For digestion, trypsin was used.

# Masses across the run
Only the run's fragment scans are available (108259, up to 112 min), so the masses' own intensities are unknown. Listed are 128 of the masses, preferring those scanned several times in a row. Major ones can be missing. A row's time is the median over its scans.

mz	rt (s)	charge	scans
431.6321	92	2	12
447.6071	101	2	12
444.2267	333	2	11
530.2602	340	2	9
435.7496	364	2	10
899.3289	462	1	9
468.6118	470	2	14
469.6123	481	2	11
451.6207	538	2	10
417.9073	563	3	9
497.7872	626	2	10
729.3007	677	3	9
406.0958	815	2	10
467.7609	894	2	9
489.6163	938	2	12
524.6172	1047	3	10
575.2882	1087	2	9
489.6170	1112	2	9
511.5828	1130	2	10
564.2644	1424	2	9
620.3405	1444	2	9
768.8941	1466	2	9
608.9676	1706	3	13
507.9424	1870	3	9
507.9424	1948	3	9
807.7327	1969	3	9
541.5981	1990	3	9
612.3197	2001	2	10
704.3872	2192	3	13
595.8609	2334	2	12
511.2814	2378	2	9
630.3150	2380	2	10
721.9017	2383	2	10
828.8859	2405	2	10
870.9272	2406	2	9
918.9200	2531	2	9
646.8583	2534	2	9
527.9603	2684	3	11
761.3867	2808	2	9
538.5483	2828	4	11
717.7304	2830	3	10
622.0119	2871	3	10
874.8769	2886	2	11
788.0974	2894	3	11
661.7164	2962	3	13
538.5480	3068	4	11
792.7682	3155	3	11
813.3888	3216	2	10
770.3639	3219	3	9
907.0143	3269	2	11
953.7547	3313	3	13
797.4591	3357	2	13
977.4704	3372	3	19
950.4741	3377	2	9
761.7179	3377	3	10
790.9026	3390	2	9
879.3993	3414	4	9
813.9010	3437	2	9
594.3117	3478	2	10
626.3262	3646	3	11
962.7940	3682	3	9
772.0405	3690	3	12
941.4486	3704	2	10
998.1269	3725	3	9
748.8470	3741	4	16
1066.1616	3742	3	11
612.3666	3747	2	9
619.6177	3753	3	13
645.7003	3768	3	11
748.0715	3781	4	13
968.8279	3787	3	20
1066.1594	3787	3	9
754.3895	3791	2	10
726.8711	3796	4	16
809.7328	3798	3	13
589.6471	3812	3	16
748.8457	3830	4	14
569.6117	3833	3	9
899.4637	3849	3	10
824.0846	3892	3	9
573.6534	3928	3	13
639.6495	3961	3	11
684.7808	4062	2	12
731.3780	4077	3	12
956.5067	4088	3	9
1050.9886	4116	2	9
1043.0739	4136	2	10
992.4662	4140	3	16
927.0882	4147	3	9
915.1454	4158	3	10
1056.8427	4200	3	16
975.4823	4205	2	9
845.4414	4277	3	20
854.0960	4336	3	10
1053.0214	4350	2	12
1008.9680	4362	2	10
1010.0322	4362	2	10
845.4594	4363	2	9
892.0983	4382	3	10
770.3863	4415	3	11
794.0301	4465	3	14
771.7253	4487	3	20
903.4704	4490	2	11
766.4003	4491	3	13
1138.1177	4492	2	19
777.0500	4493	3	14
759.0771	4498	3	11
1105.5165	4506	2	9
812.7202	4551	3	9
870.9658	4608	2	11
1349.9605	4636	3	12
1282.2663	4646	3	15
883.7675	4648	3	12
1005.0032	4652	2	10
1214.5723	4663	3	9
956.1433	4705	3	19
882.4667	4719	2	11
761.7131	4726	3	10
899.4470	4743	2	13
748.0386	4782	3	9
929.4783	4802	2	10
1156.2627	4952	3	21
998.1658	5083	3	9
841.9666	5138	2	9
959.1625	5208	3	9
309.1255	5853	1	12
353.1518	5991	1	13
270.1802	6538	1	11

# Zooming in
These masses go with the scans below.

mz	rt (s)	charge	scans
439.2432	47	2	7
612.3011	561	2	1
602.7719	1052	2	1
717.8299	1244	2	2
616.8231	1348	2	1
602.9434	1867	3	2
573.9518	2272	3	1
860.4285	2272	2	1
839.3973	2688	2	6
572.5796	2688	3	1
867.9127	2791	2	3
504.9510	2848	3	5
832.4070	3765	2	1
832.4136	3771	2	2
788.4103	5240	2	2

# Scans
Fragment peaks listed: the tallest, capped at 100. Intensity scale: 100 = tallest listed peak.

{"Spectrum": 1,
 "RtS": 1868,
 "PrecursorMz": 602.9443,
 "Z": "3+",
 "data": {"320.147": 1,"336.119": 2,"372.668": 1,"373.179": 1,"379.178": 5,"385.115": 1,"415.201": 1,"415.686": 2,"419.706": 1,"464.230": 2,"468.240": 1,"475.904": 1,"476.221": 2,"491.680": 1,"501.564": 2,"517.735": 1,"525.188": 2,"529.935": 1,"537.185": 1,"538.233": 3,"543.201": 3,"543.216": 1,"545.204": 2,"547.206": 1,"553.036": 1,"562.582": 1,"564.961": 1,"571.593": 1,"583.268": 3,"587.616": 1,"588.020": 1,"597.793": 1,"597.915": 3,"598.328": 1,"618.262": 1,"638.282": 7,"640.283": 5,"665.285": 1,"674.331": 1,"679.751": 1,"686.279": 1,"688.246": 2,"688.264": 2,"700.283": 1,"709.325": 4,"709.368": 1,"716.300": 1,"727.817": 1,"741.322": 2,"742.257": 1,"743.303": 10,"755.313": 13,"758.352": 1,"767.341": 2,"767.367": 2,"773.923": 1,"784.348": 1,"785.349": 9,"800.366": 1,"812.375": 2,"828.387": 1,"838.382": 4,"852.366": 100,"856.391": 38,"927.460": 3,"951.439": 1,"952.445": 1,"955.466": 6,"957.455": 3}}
What each peak is: 468.24 y4, 583.27 y5 +D, 640.28 y6 +G, 755.31 y7 +D, 852.37 y8 +P, 951.44 y9 +V, 476.22 y9^2, 638.28 b6, 785.35 b7 +F, 856.39 b8 +A, 955.47 b9 +V, 767.34 b7-H2O, 838.38 b8-H2O, 828.39 a8, 927.46 a9, 543.20 int(PDGDGT)
Candidate: GINHDTFAVPDGDGTYK
Estimated probability: 99%

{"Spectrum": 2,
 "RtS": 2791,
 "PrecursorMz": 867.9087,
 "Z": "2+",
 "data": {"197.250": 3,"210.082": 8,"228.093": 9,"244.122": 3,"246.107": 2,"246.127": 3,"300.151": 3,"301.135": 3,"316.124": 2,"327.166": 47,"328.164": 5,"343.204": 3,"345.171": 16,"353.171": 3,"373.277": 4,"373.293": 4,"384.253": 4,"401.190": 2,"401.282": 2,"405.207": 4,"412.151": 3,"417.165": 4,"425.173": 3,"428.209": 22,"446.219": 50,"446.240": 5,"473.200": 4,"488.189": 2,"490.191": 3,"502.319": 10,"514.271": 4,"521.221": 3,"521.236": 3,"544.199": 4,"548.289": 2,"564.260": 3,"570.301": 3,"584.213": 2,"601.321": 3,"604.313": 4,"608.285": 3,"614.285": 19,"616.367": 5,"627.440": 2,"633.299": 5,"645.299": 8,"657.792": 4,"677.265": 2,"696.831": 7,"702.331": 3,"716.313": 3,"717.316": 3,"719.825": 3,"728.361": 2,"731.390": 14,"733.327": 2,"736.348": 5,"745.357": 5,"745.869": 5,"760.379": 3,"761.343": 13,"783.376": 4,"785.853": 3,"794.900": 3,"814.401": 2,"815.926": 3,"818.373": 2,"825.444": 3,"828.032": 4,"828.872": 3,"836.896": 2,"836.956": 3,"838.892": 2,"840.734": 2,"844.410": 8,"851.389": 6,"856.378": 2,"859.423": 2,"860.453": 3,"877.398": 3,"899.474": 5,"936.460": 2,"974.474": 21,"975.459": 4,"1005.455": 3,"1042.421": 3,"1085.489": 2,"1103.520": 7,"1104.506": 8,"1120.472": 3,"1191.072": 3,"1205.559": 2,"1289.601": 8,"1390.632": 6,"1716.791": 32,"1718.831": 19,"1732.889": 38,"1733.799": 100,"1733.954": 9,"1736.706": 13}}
What each peak is: 373.28 y3 +ILK, 502.32 y4 +E, 616.37 y5 +N, 731.39 y6 +D, 974.47 y8 +NE, 1103.52 y9 +E, 1289.60 y10 +W, 645.30 y10^2, 1390.63 y11 +T, 745.36 y12^2 +V, 246.11 b2 +[Carbamidomethyl]-ST, 345.17 b3 +V, 446.22 b4 +T, 761.34 b6 +WE, 1085.49 y9-H2O, 736.35 y12-H2O^2, 228.09 b2-H2O, 327.17 b3-H2O, 428.21 b4-H2O, 614.29 b5-H2O
Candidate: [Carbamidomethyl]-STVTWENEDNEILK
Estimated probability: 75%

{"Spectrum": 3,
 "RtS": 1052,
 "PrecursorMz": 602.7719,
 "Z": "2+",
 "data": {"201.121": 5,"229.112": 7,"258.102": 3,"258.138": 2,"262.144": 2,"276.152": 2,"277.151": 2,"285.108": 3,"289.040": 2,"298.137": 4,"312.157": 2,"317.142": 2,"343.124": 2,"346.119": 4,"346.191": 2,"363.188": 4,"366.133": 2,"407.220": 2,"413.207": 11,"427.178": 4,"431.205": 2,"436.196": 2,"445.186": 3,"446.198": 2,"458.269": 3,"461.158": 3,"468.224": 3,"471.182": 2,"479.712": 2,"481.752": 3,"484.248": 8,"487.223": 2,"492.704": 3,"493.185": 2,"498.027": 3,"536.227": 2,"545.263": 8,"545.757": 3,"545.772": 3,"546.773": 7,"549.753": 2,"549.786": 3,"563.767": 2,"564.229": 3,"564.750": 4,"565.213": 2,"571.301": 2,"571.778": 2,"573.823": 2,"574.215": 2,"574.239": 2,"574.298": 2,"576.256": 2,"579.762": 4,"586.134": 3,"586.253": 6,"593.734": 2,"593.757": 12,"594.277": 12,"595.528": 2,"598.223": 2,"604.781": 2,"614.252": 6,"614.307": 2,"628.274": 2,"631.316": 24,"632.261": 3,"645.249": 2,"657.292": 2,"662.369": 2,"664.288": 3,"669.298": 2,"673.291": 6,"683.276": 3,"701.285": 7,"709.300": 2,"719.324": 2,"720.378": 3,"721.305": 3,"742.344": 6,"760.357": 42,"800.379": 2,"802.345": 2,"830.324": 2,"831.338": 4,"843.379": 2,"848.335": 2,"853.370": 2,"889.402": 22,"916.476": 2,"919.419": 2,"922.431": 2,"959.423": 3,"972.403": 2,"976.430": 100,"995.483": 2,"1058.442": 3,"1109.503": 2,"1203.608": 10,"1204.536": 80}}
What each peak is: 276.15 y2 +EK, 413.21 y3 +H, 484.25 y4 +A, 631.32 y5 +F, 760.36 y6 +E, 889.40 y7 +E, 976.43 y8 +S, 545.26 y9^2 +I, 445.19 b4, 574.24 b5 +E, 721.31 b6 +F, 1058.44 b9 +AHE, 742.34 y6-H2O, 436.20 y7-H2O^2, 959.42 y8-NH3, 479.71 y8-H2O^2, 298.14 b3-H2O, 427.18 b4-H2O, 201.12 a2, 593.76 prec-H2O^2, 1204.54 prec, 346.12 int(SEE)
Candidate: DISEEFAHEK
Estimated probability: 99%

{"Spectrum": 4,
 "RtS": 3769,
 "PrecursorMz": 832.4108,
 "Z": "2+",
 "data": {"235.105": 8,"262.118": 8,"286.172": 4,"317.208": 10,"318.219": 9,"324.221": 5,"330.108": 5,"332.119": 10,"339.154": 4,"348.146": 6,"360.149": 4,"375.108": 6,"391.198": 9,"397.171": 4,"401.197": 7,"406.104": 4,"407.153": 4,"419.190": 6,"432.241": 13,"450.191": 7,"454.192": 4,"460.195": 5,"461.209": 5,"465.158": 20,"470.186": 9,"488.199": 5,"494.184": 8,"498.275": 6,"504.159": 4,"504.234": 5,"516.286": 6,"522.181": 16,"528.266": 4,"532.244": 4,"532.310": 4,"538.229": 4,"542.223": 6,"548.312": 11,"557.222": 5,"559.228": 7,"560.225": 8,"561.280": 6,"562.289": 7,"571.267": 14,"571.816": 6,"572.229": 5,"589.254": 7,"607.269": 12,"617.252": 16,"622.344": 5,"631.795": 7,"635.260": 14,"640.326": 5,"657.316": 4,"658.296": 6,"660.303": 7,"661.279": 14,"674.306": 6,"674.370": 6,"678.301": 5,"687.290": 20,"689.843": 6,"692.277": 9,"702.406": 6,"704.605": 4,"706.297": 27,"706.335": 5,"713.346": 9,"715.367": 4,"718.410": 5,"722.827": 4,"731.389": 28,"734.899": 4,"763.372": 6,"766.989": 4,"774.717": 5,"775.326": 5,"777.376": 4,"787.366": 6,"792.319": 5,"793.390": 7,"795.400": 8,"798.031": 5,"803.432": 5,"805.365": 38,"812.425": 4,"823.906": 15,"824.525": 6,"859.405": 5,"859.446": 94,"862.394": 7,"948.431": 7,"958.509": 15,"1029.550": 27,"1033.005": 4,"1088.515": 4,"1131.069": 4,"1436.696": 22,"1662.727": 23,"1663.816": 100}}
What each peak is: 432.24 y4, 561.28 y5 +E, 674.37 y6 +L, 731.39 y7 +G, 859.45 y9 +GA, 958.51 y10 +V, 1029.55 y11 +A, 571.82 y12^2 +L, 715.37 y15^2 +DDG, 235.11 b2 +FS, 465.16 b4 +DD, 522.18 b5 +G, 635.26 b6 +L, 706.30 b7 +A, 805.37 b8 +V, 862.39 b9 +G, 332.12 b3-H2O, 504.16 b5-H2O, 617.25 b6-H2O, 787.37 b8-H2O, 494.18 a5, 607.27 a6, 678.30 a7, 777.38 a8, 823.91 prec-NH3^2
Candidate: FSDDGLAVGAGLEDLGK
Estimated probability: 99%

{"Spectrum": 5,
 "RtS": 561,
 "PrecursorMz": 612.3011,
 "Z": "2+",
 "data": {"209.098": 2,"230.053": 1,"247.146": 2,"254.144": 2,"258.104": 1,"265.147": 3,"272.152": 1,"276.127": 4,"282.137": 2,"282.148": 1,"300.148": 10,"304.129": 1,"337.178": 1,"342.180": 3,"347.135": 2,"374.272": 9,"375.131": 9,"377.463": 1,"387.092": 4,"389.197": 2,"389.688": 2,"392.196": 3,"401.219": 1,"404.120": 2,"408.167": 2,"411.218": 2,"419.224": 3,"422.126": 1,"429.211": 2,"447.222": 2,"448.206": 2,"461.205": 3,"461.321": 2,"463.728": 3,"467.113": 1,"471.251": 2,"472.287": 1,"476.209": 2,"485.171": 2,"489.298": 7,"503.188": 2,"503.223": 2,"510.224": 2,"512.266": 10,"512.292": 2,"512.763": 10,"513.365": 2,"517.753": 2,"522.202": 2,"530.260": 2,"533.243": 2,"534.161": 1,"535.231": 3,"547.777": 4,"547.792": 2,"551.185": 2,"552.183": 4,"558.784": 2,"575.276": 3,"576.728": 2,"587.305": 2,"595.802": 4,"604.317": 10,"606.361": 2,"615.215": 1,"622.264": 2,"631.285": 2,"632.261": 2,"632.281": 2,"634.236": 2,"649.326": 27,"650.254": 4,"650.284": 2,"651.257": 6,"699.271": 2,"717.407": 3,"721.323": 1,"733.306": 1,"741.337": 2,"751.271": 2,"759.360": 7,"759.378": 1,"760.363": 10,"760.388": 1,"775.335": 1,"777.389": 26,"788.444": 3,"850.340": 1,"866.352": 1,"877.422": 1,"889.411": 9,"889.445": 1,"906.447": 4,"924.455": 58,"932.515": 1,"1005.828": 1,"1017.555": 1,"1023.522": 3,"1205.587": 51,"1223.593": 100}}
What each peak is: 374.27 y3 +VKK, 489.30 y4 +D, 649.33 y5 +C[Carbamidomethyl], 777.39 y6 +Q, 389.20 y6^2, 924.46 y7 +F, 1023.52 y8 +V, 512.27 y8^2, 547.79 y9^2 +A, 300.15 b3 +EAV, 447.22 b4 +F, 575.28 b5 +Q, 850.34 b7 +C[Carbamidomethyl]D, 759.38 y6-H2O, 760.36 y6-NH3, 906.45 y7-H2O, 282.15 b3-H2O, 429.21 b4-H2O, 419.22 a4, 375.13 int(C[Carbamidomethyl]DV), 404.12 int(QC[Carbamidomethyl]D), 503.19 int(QC[Carbamidomethyl]DV), 503.22 int(C[Carbamidomethyl]DVK), 535.23 int(VFQC[Carbamidomethyl]), 551.19 int(FQC[Carbamidomethyl]D), 512.76 y8^2+i
Candidate: EAVFQC[Carbamidomethyl]DVKK
Estimated probability: 99%

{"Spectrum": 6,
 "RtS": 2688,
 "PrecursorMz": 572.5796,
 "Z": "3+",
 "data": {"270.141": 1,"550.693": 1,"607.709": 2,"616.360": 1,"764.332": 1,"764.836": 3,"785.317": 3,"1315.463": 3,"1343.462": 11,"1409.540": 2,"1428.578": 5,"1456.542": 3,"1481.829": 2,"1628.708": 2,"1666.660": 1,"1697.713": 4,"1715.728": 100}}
What each peak is: 616.36 y5, 1428.58 y11, 764.33 y12^2 +V, 1628.71 y13 +T, 1343.46 b11, 1456.54 b12 +I, 270.14 b3-H2O, 1315.46 a11, 1715.73 prec
Candidate: STVTWENEDNEILK with a calcium ion in place of two protons (+37.947 Da) (unlocalised)
Estimated probability: 40%

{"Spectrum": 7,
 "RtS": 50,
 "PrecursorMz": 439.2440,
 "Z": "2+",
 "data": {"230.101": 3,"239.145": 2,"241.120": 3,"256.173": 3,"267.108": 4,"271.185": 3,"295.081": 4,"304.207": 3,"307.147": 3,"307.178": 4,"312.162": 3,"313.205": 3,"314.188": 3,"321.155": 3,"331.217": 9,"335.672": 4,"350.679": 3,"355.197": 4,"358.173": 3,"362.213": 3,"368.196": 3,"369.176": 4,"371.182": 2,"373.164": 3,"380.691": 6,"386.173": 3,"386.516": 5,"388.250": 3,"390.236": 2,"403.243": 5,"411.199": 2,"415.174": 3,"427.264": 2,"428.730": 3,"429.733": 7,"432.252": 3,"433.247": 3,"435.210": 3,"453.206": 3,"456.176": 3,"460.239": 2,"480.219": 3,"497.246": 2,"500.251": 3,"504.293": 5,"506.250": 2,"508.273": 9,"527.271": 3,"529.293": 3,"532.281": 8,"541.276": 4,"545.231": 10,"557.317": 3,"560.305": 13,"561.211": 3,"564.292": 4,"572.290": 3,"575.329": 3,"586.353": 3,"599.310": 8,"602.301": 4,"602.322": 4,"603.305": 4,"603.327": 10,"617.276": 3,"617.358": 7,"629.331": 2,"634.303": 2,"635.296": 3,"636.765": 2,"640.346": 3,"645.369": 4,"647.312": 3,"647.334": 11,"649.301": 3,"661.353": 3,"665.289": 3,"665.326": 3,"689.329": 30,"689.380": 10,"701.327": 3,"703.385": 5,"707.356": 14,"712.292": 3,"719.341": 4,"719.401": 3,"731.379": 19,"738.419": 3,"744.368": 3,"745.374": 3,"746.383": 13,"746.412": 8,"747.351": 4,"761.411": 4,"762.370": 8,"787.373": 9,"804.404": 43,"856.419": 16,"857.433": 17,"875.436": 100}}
What each peak is: none
Candidate: no peptide assigned

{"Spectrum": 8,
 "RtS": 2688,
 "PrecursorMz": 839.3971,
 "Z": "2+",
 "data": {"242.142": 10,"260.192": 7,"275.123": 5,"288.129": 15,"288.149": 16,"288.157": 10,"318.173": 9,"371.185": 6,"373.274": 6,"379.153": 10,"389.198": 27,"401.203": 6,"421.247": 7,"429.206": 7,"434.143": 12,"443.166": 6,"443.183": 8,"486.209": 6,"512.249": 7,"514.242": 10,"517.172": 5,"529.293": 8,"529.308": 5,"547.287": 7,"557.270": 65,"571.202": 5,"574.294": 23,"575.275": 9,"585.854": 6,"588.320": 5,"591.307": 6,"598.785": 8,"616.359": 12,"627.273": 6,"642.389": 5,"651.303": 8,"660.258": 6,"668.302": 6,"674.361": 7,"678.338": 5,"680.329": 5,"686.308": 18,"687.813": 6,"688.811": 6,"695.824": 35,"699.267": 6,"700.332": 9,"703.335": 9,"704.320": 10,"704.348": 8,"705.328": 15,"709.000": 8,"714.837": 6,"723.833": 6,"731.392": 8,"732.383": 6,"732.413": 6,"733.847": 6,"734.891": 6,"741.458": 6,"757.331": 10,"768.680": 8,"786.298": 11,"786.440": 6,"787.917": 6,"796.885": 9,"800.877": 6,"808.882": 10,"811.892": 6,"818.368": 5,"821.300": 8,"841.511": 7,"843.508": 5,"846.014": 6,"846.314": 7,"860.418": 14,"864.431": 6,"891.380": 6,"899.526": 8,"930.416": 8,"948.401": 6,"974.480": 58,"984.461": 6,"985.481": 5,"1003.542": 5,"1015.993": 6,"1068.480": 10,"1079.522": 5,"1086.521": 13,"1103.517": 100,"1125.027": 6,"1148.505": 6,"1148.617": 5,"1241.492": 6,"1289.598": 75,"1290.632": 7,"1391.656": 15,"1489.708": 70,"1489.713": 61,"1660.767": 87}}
What each peak is: 260.19 y2 +LK, 373.27 y3 +I, 616.36 y5 +NE, 731.39 y6 +D, 860.42 y7 +E, 974.48 y8 +N, 1103.52 y9 +E, 1289.60 y10 +W, 695.82 y11^2 +T, 1489.71 y12 +V, 288.16 b3 +STV, 389.20 b4 +T, 575.28 b5 +W, 704.32 b6 +E, 818.37 b7 +N, 371.19 b4-H2O, 557.27 b5-H2O, 686.31 b6-H2O, 547.29 a5
Candidate: STVTWENEDNEILK
Estimated probability: 99%

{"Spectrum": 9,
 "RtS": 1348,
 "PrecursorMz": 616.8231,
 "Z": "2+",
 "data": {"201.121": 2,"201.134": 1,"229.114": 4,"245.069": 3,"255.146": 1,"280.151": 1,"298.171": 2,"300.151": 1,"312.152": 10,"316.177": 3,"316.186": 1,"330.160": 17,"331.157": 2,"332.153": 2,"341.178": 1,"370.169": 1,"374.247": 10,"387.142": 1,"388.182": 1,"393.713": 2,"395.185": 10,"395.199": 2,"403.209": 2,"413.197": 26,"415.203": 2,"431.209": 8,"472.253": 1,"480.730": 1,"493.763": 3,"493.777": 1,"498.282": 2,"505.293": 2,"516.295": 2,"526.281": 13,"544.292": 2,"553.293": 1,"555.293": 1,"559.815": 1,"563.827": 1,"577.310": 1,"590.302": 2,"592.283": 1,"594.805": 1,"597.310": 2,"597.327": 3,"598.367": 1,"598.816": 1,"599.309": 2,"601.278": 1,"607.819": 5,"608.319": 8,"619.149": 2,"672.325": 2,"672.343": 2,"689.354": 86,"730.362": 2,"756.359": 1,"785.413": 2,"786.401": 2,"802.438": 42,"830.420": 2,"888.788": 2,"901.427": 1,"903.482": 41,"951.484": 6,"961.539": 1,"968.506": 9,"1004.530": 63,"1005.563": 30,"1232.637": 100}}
What each peak is: 374.25 y3 +AKR, 689.35 y6 +ADE, 802.44 y7 +I, 903.48 y8 +T, 1004.53 y9 +T, 229.11 b2 +DI, 330.16 b3 +T, 431.21 b4 +T, 544.29 b5 +I, 730.36 b7 +AD, 601.28 y5-NH3, 672.33 y6-NH3, 785.41 y7-NH3, 493.76 y9-H2O^2, 312.15 b3-H2O, 413.20 b4-H2O, 526.28 b5-H2O, 597.33 b6-H2O, 201.12 a2, 516.30 a5, 607.82 prec-H2O^2, 608.32 prec-NH3^2, 1232.64 prec, 298.17 int(ITT-H2O), 300.15 int(IAD), 316.19 int(ITT)
Candidate: DITTIADEAKR
Estimated probability: 99%

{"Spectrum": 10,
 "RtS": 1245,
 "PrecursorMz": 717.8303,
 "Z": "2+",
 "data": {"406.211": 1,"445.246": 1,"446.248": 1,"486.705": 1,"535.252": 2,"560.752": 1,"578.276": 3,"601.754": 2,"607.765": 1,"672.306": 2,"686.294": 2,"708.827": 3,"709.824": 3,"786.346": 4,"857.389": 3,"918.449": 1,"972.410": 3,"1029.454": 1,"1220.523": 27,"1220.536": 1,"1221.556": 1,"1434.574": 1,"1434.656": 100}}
What each peak is: 406.21 y4, 535.25 y5 +E, 672.31 y6 +H, 786.35 y7 +N, 857.39 y8 +A, 972.41 y9 +D, 486.71 y9^2, 1220.54 y11 +TF, 578.28 b5, 1029.45 b9, 601.75 y11-H2O^2, 445.25 b4-H2O, 607.77 b11-NH3^2, 708.83 prec-H2O^2, 1434.66 prec
Candidate: TITFDANHEMAGK
Estimated probability: 99%

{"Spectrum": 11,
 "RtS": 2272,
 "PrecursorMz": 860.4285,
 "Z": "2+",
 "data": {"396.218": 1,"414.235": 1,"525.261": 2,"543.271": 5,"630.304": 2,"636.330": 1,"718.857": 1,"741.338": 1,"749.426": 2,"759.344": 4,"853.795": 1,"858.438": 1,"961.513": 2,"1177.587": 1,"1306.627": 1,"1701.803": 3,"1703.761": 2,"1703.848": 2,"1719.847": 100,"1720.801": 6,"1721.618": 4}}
What each peak is: 749.43 y6, 961.51 y8 +PD, 1177.59 y10 +SE, 1306.63 y11 +E, 414.24 b4, 543.27 b5 +E, 630.30 b6 +S, 759.34 b7 +E, 396.22 b4-H2O, 525.26 b5-H2O, 741.34 b7-H2O, 1719.85 prec
Candidate: GLDKESEPDIYNAIR
Estimated probability: 90%

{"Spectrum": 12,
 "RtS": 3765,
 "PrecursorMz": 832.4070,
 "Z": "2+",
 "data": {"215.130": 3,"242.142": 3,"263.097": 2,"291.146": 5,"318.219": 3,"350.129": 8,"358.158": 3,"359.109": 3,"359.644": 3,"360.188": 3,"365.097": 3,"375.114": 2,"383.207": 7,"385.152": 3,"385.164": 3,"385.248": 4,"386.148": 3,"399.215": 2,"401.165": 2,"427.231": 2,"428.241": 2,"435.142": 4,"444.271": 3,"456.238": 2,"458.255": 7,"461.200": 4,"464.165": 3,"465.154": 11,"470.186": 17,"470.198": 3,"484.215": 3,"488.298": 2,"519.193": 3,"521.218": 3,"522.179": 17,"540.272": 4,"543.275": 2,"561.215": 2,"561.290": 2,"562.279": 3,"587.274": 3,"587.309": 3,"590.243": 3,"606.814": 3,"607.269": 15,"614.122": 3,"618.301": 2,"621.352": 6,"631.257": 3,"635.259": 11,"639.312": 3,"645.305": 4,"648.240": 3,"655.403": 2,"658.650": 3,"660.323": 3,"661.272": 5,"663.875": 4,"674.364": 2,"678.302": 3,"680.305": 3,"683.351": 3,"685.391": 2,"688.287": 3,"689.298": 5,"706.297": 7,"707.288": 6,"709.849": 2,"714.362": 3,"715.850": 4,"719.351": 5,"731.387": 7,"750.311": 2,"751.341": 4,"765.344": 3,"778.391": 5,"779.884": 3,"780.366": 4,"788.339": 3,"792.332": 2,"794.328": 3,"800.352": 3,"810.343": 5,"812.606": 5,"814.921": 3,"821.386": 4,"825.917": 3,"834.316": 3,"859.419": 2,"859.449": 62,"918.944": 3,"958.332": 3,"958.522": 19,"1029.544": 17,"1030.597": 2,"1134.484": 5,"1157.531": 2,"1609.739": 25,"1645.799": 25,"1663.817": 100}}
Same precursor as scan 4 and at about the same time. Shared peaks include scan 4's b6, b7, y5, y6, y7, y9, y10 and y11.
What each peak is: 561.29 y5, 674.36 y6 +L, 731.39 y7 +G, 859.45 y9 +GA, 958.52 y10 +V, 1029.54 y11 +A, 350.13 b3 +FSD, 465.15 b4 +D, 522.18 b5 +G, 635.26 b6 +L, 706.30 b7 +A, 543.28 y5-H2O, 714.36 y7-NH3, 688.29 b7-H2O, 607.27 a6, 678.30 a7, 358.16 int(LED), 401.17 int(DDGL)
Candidate: FSDDGLAVGAGLEDLGK
Estimated probability: 99%

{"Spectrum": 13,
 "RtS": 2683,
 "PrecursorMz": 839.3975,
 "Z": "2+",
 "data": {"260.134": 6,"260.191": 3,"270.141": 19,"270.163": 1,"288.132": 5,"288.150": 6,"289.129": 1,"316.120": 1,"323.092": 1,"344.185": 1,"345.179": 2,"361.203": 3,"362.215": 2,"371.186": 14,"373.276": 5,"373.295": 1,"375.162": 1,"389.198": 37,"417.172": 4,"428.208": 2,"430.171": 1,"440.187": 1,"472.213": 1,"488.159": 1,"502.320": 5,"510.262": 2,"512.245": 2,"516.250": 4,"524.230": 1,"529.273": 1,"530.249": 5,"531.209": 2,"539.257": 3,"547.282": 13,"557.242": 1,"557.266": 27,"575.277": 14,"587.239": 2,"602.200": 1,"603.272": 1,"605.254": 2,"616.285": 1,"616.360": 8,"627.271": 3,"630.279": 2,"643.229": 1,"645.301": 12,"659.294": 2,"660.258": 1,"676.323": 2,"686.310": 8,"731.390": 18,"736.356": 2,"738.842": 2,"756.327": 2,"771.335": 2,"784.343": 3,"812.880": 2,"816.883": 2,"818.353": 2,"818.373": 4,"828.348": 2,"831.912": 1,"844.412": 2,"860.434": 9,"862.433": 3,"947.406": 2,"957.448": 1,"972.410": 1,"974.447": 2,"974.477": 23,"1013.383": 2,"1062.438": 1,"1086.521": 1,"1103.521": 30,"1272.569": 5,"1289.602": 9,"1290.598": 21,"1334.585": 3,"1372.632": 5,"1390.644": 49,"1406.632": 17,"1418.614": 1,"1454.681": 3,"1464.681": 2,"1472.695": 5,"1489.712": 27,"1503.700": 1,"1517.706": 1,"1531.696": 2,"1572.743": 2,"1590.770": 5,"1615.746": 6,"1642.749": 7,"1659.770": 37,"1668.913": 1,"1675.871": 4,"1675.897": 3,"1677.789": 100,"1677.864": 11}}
The same precursor as scan 8 and at about the same time. Shared peaks include that scan's y3, y5, y6, y7, y8, y9, y10 and y12.
What each peak is: 373.28 y3 +ILK, 502.32 y4 +E, 616.36 y5 +N, 731.39 y6 +D, 860.43 y7 +E, 974.48 y8 +N, 1103.52 y9 +E, 1289.60 y10 +W, 645.30 y10^2, 1390.64 y11 +T, 1489.71 y12 +V, 1590.77 y13 +T, 288.15 b3 +STV, 389.20 b4 +T, 575.28 b5 +W, 818.37 b7 +EN, 947.41 b8 +E, 1062.44 b9 +D, 1418.61 b12 +NEI, 1531.70 b13 +L, 957.45 y8-NH3, 1272.57 y10-NH3, 1372.63 y11-H2O, 1472.70 y12-NH3, 736.36 y12-H2O^2, 1572.74 y13-H2O, 270.14 b3-H2O, 371.19 b4-H2O, 557.27 b5-H2O, 686.31 b6-H2O, 547.28 a5, 1503.70 a13, 1677.79 prec, 288.13 int(TW), 430.17 int(WEN), 488.16 int(ENED)
Candidate: STVTWENEDNEILK
Estimated probability: 99%

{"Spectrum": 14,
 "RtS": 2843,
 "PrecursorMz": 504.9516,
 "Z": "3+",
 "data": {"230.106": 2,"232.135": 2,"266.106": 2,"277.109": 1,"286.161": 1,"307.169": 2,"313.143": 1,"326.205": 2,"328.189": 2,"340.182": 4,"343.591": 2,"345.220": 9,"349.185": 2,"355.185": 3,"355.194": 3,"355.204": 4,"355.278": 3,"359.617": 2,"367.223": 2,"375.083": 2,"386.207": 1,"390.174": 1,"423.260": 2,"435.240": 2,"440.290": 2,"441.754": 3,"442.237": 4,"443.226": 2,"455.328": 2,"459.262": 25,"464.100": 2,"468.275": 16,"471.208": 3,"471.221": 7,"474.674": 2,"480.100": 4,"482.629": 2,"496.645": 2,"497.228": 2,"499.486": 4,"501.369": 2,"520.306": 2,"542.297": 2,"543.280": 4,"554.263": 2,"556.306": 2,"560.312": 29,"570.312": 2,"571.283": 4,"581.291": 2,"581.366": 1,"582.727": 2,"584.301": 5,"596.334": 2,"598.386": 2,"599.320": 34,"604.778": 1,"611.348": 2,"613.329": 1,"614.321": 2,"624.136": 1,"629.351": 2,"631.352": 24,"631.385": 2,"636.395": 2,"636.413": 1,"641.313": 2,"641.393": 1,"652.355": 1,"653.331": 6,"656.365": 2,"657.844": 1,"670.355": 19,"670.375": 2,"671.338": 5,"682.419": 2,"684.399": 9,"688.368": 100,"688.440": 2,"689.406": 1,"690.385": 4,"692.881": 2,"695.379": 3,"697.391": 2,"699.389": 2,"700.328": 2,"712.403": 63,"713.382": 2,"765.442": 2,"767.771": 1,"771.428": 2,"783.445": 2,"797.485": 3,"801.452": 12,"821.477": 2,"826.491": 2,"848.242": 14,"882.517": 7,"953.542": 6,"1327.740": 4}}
What each peak is: 345.22 y3 +VAR, 560.31 y6 +GAS, 631.35 y7 +A, 801.45 y9 +AV, 443.23 b6, 556.31 b7 +I, 712.40 b9 +VG, 783.45 b10 +A, 882.52 b11 +V, 953.54 b12 +A, 542.30 y6-H2O, 543.28 y6-NH3, 614.32 y7-NH3, 307.17 y7-H2O^2, 713.38 y8-NH3, 684.40 a9
Candidate: AVGAGSIVGAVAGASVAR
Estimated probability: 85%

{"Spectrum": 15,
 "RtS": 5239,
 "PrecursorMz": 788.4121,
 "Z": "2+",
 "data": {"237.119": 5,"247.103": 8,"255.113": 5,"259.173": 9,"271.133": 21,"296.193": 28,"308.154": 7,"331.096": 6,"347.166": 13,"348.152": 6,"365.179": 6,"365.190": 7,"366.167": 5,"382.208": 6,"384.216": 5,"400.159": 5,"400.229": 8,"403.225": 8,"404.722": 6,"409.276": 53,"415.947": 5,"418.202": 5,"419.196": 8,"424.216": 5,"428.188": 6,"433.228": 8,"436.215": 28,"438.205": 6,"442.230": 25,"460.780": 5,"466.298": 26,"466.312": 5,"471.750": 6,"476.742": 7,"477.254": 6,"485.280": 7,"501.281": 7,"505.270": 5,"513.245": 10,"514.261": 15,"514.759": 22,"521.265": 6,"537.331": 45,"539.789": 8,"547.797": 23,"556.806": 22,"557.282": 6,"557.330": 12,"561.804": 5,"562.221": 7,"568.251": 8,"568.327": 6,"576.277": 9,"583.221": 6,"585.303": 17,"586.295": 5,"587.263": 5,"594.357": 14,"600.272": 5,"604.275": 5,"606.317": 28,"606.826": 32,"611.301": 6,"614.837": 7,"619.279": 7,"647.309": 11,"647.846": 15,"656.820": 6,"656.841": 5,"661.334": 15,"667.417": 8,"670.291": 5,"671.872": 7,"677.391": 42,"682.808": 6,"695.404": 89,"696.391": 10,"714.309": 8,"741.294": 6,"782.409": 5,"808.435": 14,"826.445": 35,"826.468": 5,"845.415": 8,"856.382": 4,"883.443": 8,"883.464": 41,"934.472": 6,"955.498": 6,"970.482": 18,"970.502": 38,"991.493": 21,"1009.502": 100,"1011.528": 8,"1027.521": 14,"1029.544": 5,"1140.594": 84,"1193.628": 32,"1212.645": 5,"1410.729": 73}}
What each peak is: none
Candidate: not identified

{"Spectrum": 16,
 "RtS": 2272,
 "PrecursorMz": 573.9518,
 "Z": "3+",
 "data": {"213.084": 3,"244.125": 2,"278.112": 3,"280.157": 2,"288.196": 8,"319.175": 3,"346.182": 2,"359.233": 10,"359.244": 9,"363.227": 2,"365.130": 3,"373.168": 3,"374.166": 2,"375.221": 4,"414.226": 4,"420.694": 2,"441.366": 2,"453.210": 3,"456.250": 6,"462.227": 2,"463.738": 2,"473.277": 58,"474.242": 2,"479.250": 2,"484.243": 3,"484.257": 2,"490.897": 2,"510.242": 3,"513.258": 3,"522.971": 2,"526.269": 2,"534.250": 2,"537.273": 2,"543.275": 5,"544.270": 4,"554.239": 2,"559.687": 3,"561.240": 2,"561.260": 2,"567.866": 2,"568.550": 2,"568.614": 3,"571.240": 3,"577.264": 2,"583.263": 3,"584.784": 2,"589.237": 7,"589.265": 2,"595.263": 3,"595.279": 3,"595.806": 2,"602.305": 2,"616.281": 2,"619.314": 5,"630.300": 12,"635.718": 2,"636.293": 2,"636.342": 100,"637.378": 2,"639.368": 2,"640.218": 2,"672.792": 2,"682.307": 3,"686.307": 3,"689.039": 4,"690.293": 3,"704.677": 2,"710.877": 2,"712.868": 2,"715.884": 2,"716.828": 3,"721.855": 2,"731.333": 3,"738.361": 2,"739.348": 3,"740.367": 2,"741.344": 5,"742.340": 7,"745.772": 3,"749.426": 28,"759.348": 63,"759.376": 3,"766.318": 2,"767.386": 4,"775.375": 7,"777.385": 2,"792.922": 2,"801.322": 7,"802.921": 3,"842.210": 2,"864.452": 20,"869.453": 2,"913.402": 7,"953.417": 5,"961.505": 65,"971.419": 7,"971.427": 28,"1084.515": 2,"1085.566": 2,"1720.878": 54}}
Same neutral mass as scan 11, at another charge and at about the same time. Recurring here: that scan's b5, b6, b7, y6 and y8.
What each peak is: 473.28 y4, 636.34 y5 +Y, 749.43 y6 +I, 375.22 y6^2, 864.45 y7 +D, 961.51 y8 +P, 775.38 y13^2, 543.28 b5, 630.30 b6 +S, 759.35 b7 +E, 971.43 b9 +PD, 1084.52 b10 +I, 716.83 b13^2 +YNA, 456.25 y4-NH3, 619.31 y5-NH3, 741.34 b7-H2O, 953.42 b9-H2O, 534.25 b10-NH3^2, 672.79 b12-NH3^2, 213.08 int(PD), 278.11 int(YN), 373.17 int(DKE)
Candidate: GLDKESEPDIYNAIR
Estimated probability: 99%

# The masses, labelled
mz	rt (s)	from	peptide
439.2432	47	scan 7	no label
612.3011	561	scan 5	EAVFQC[Carbamidomethyl]DVKK
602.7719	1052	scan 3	DISEEFAHEK
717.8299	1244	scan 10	TITFDANHEMAGK
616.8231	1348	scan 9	DITTIADEAKR
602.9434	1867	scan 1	GINHDTFAVPDGDGTYK
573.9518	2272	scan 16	GLDKESEPDIYNAIR
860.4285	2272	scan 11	GLDKESEPDIYNAIR
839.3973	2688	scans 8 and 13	STVTWENEDNEILK
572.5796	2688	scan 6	STVTWENEDNEILK + a calcium ion in place of two protons (+37.947 Da) (site open) (only a guess)
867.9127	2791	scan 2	[Carbamidomethyl]-STVTWENEDNEILK (uncertain)
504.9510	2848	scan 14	AVGAGSIVGAVAGASVAR
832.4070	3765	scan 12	FSDDGLAVGAGLEDLGK
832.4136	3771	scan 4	FSDDGLAVGAGLEDLGK
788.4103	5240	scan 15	no label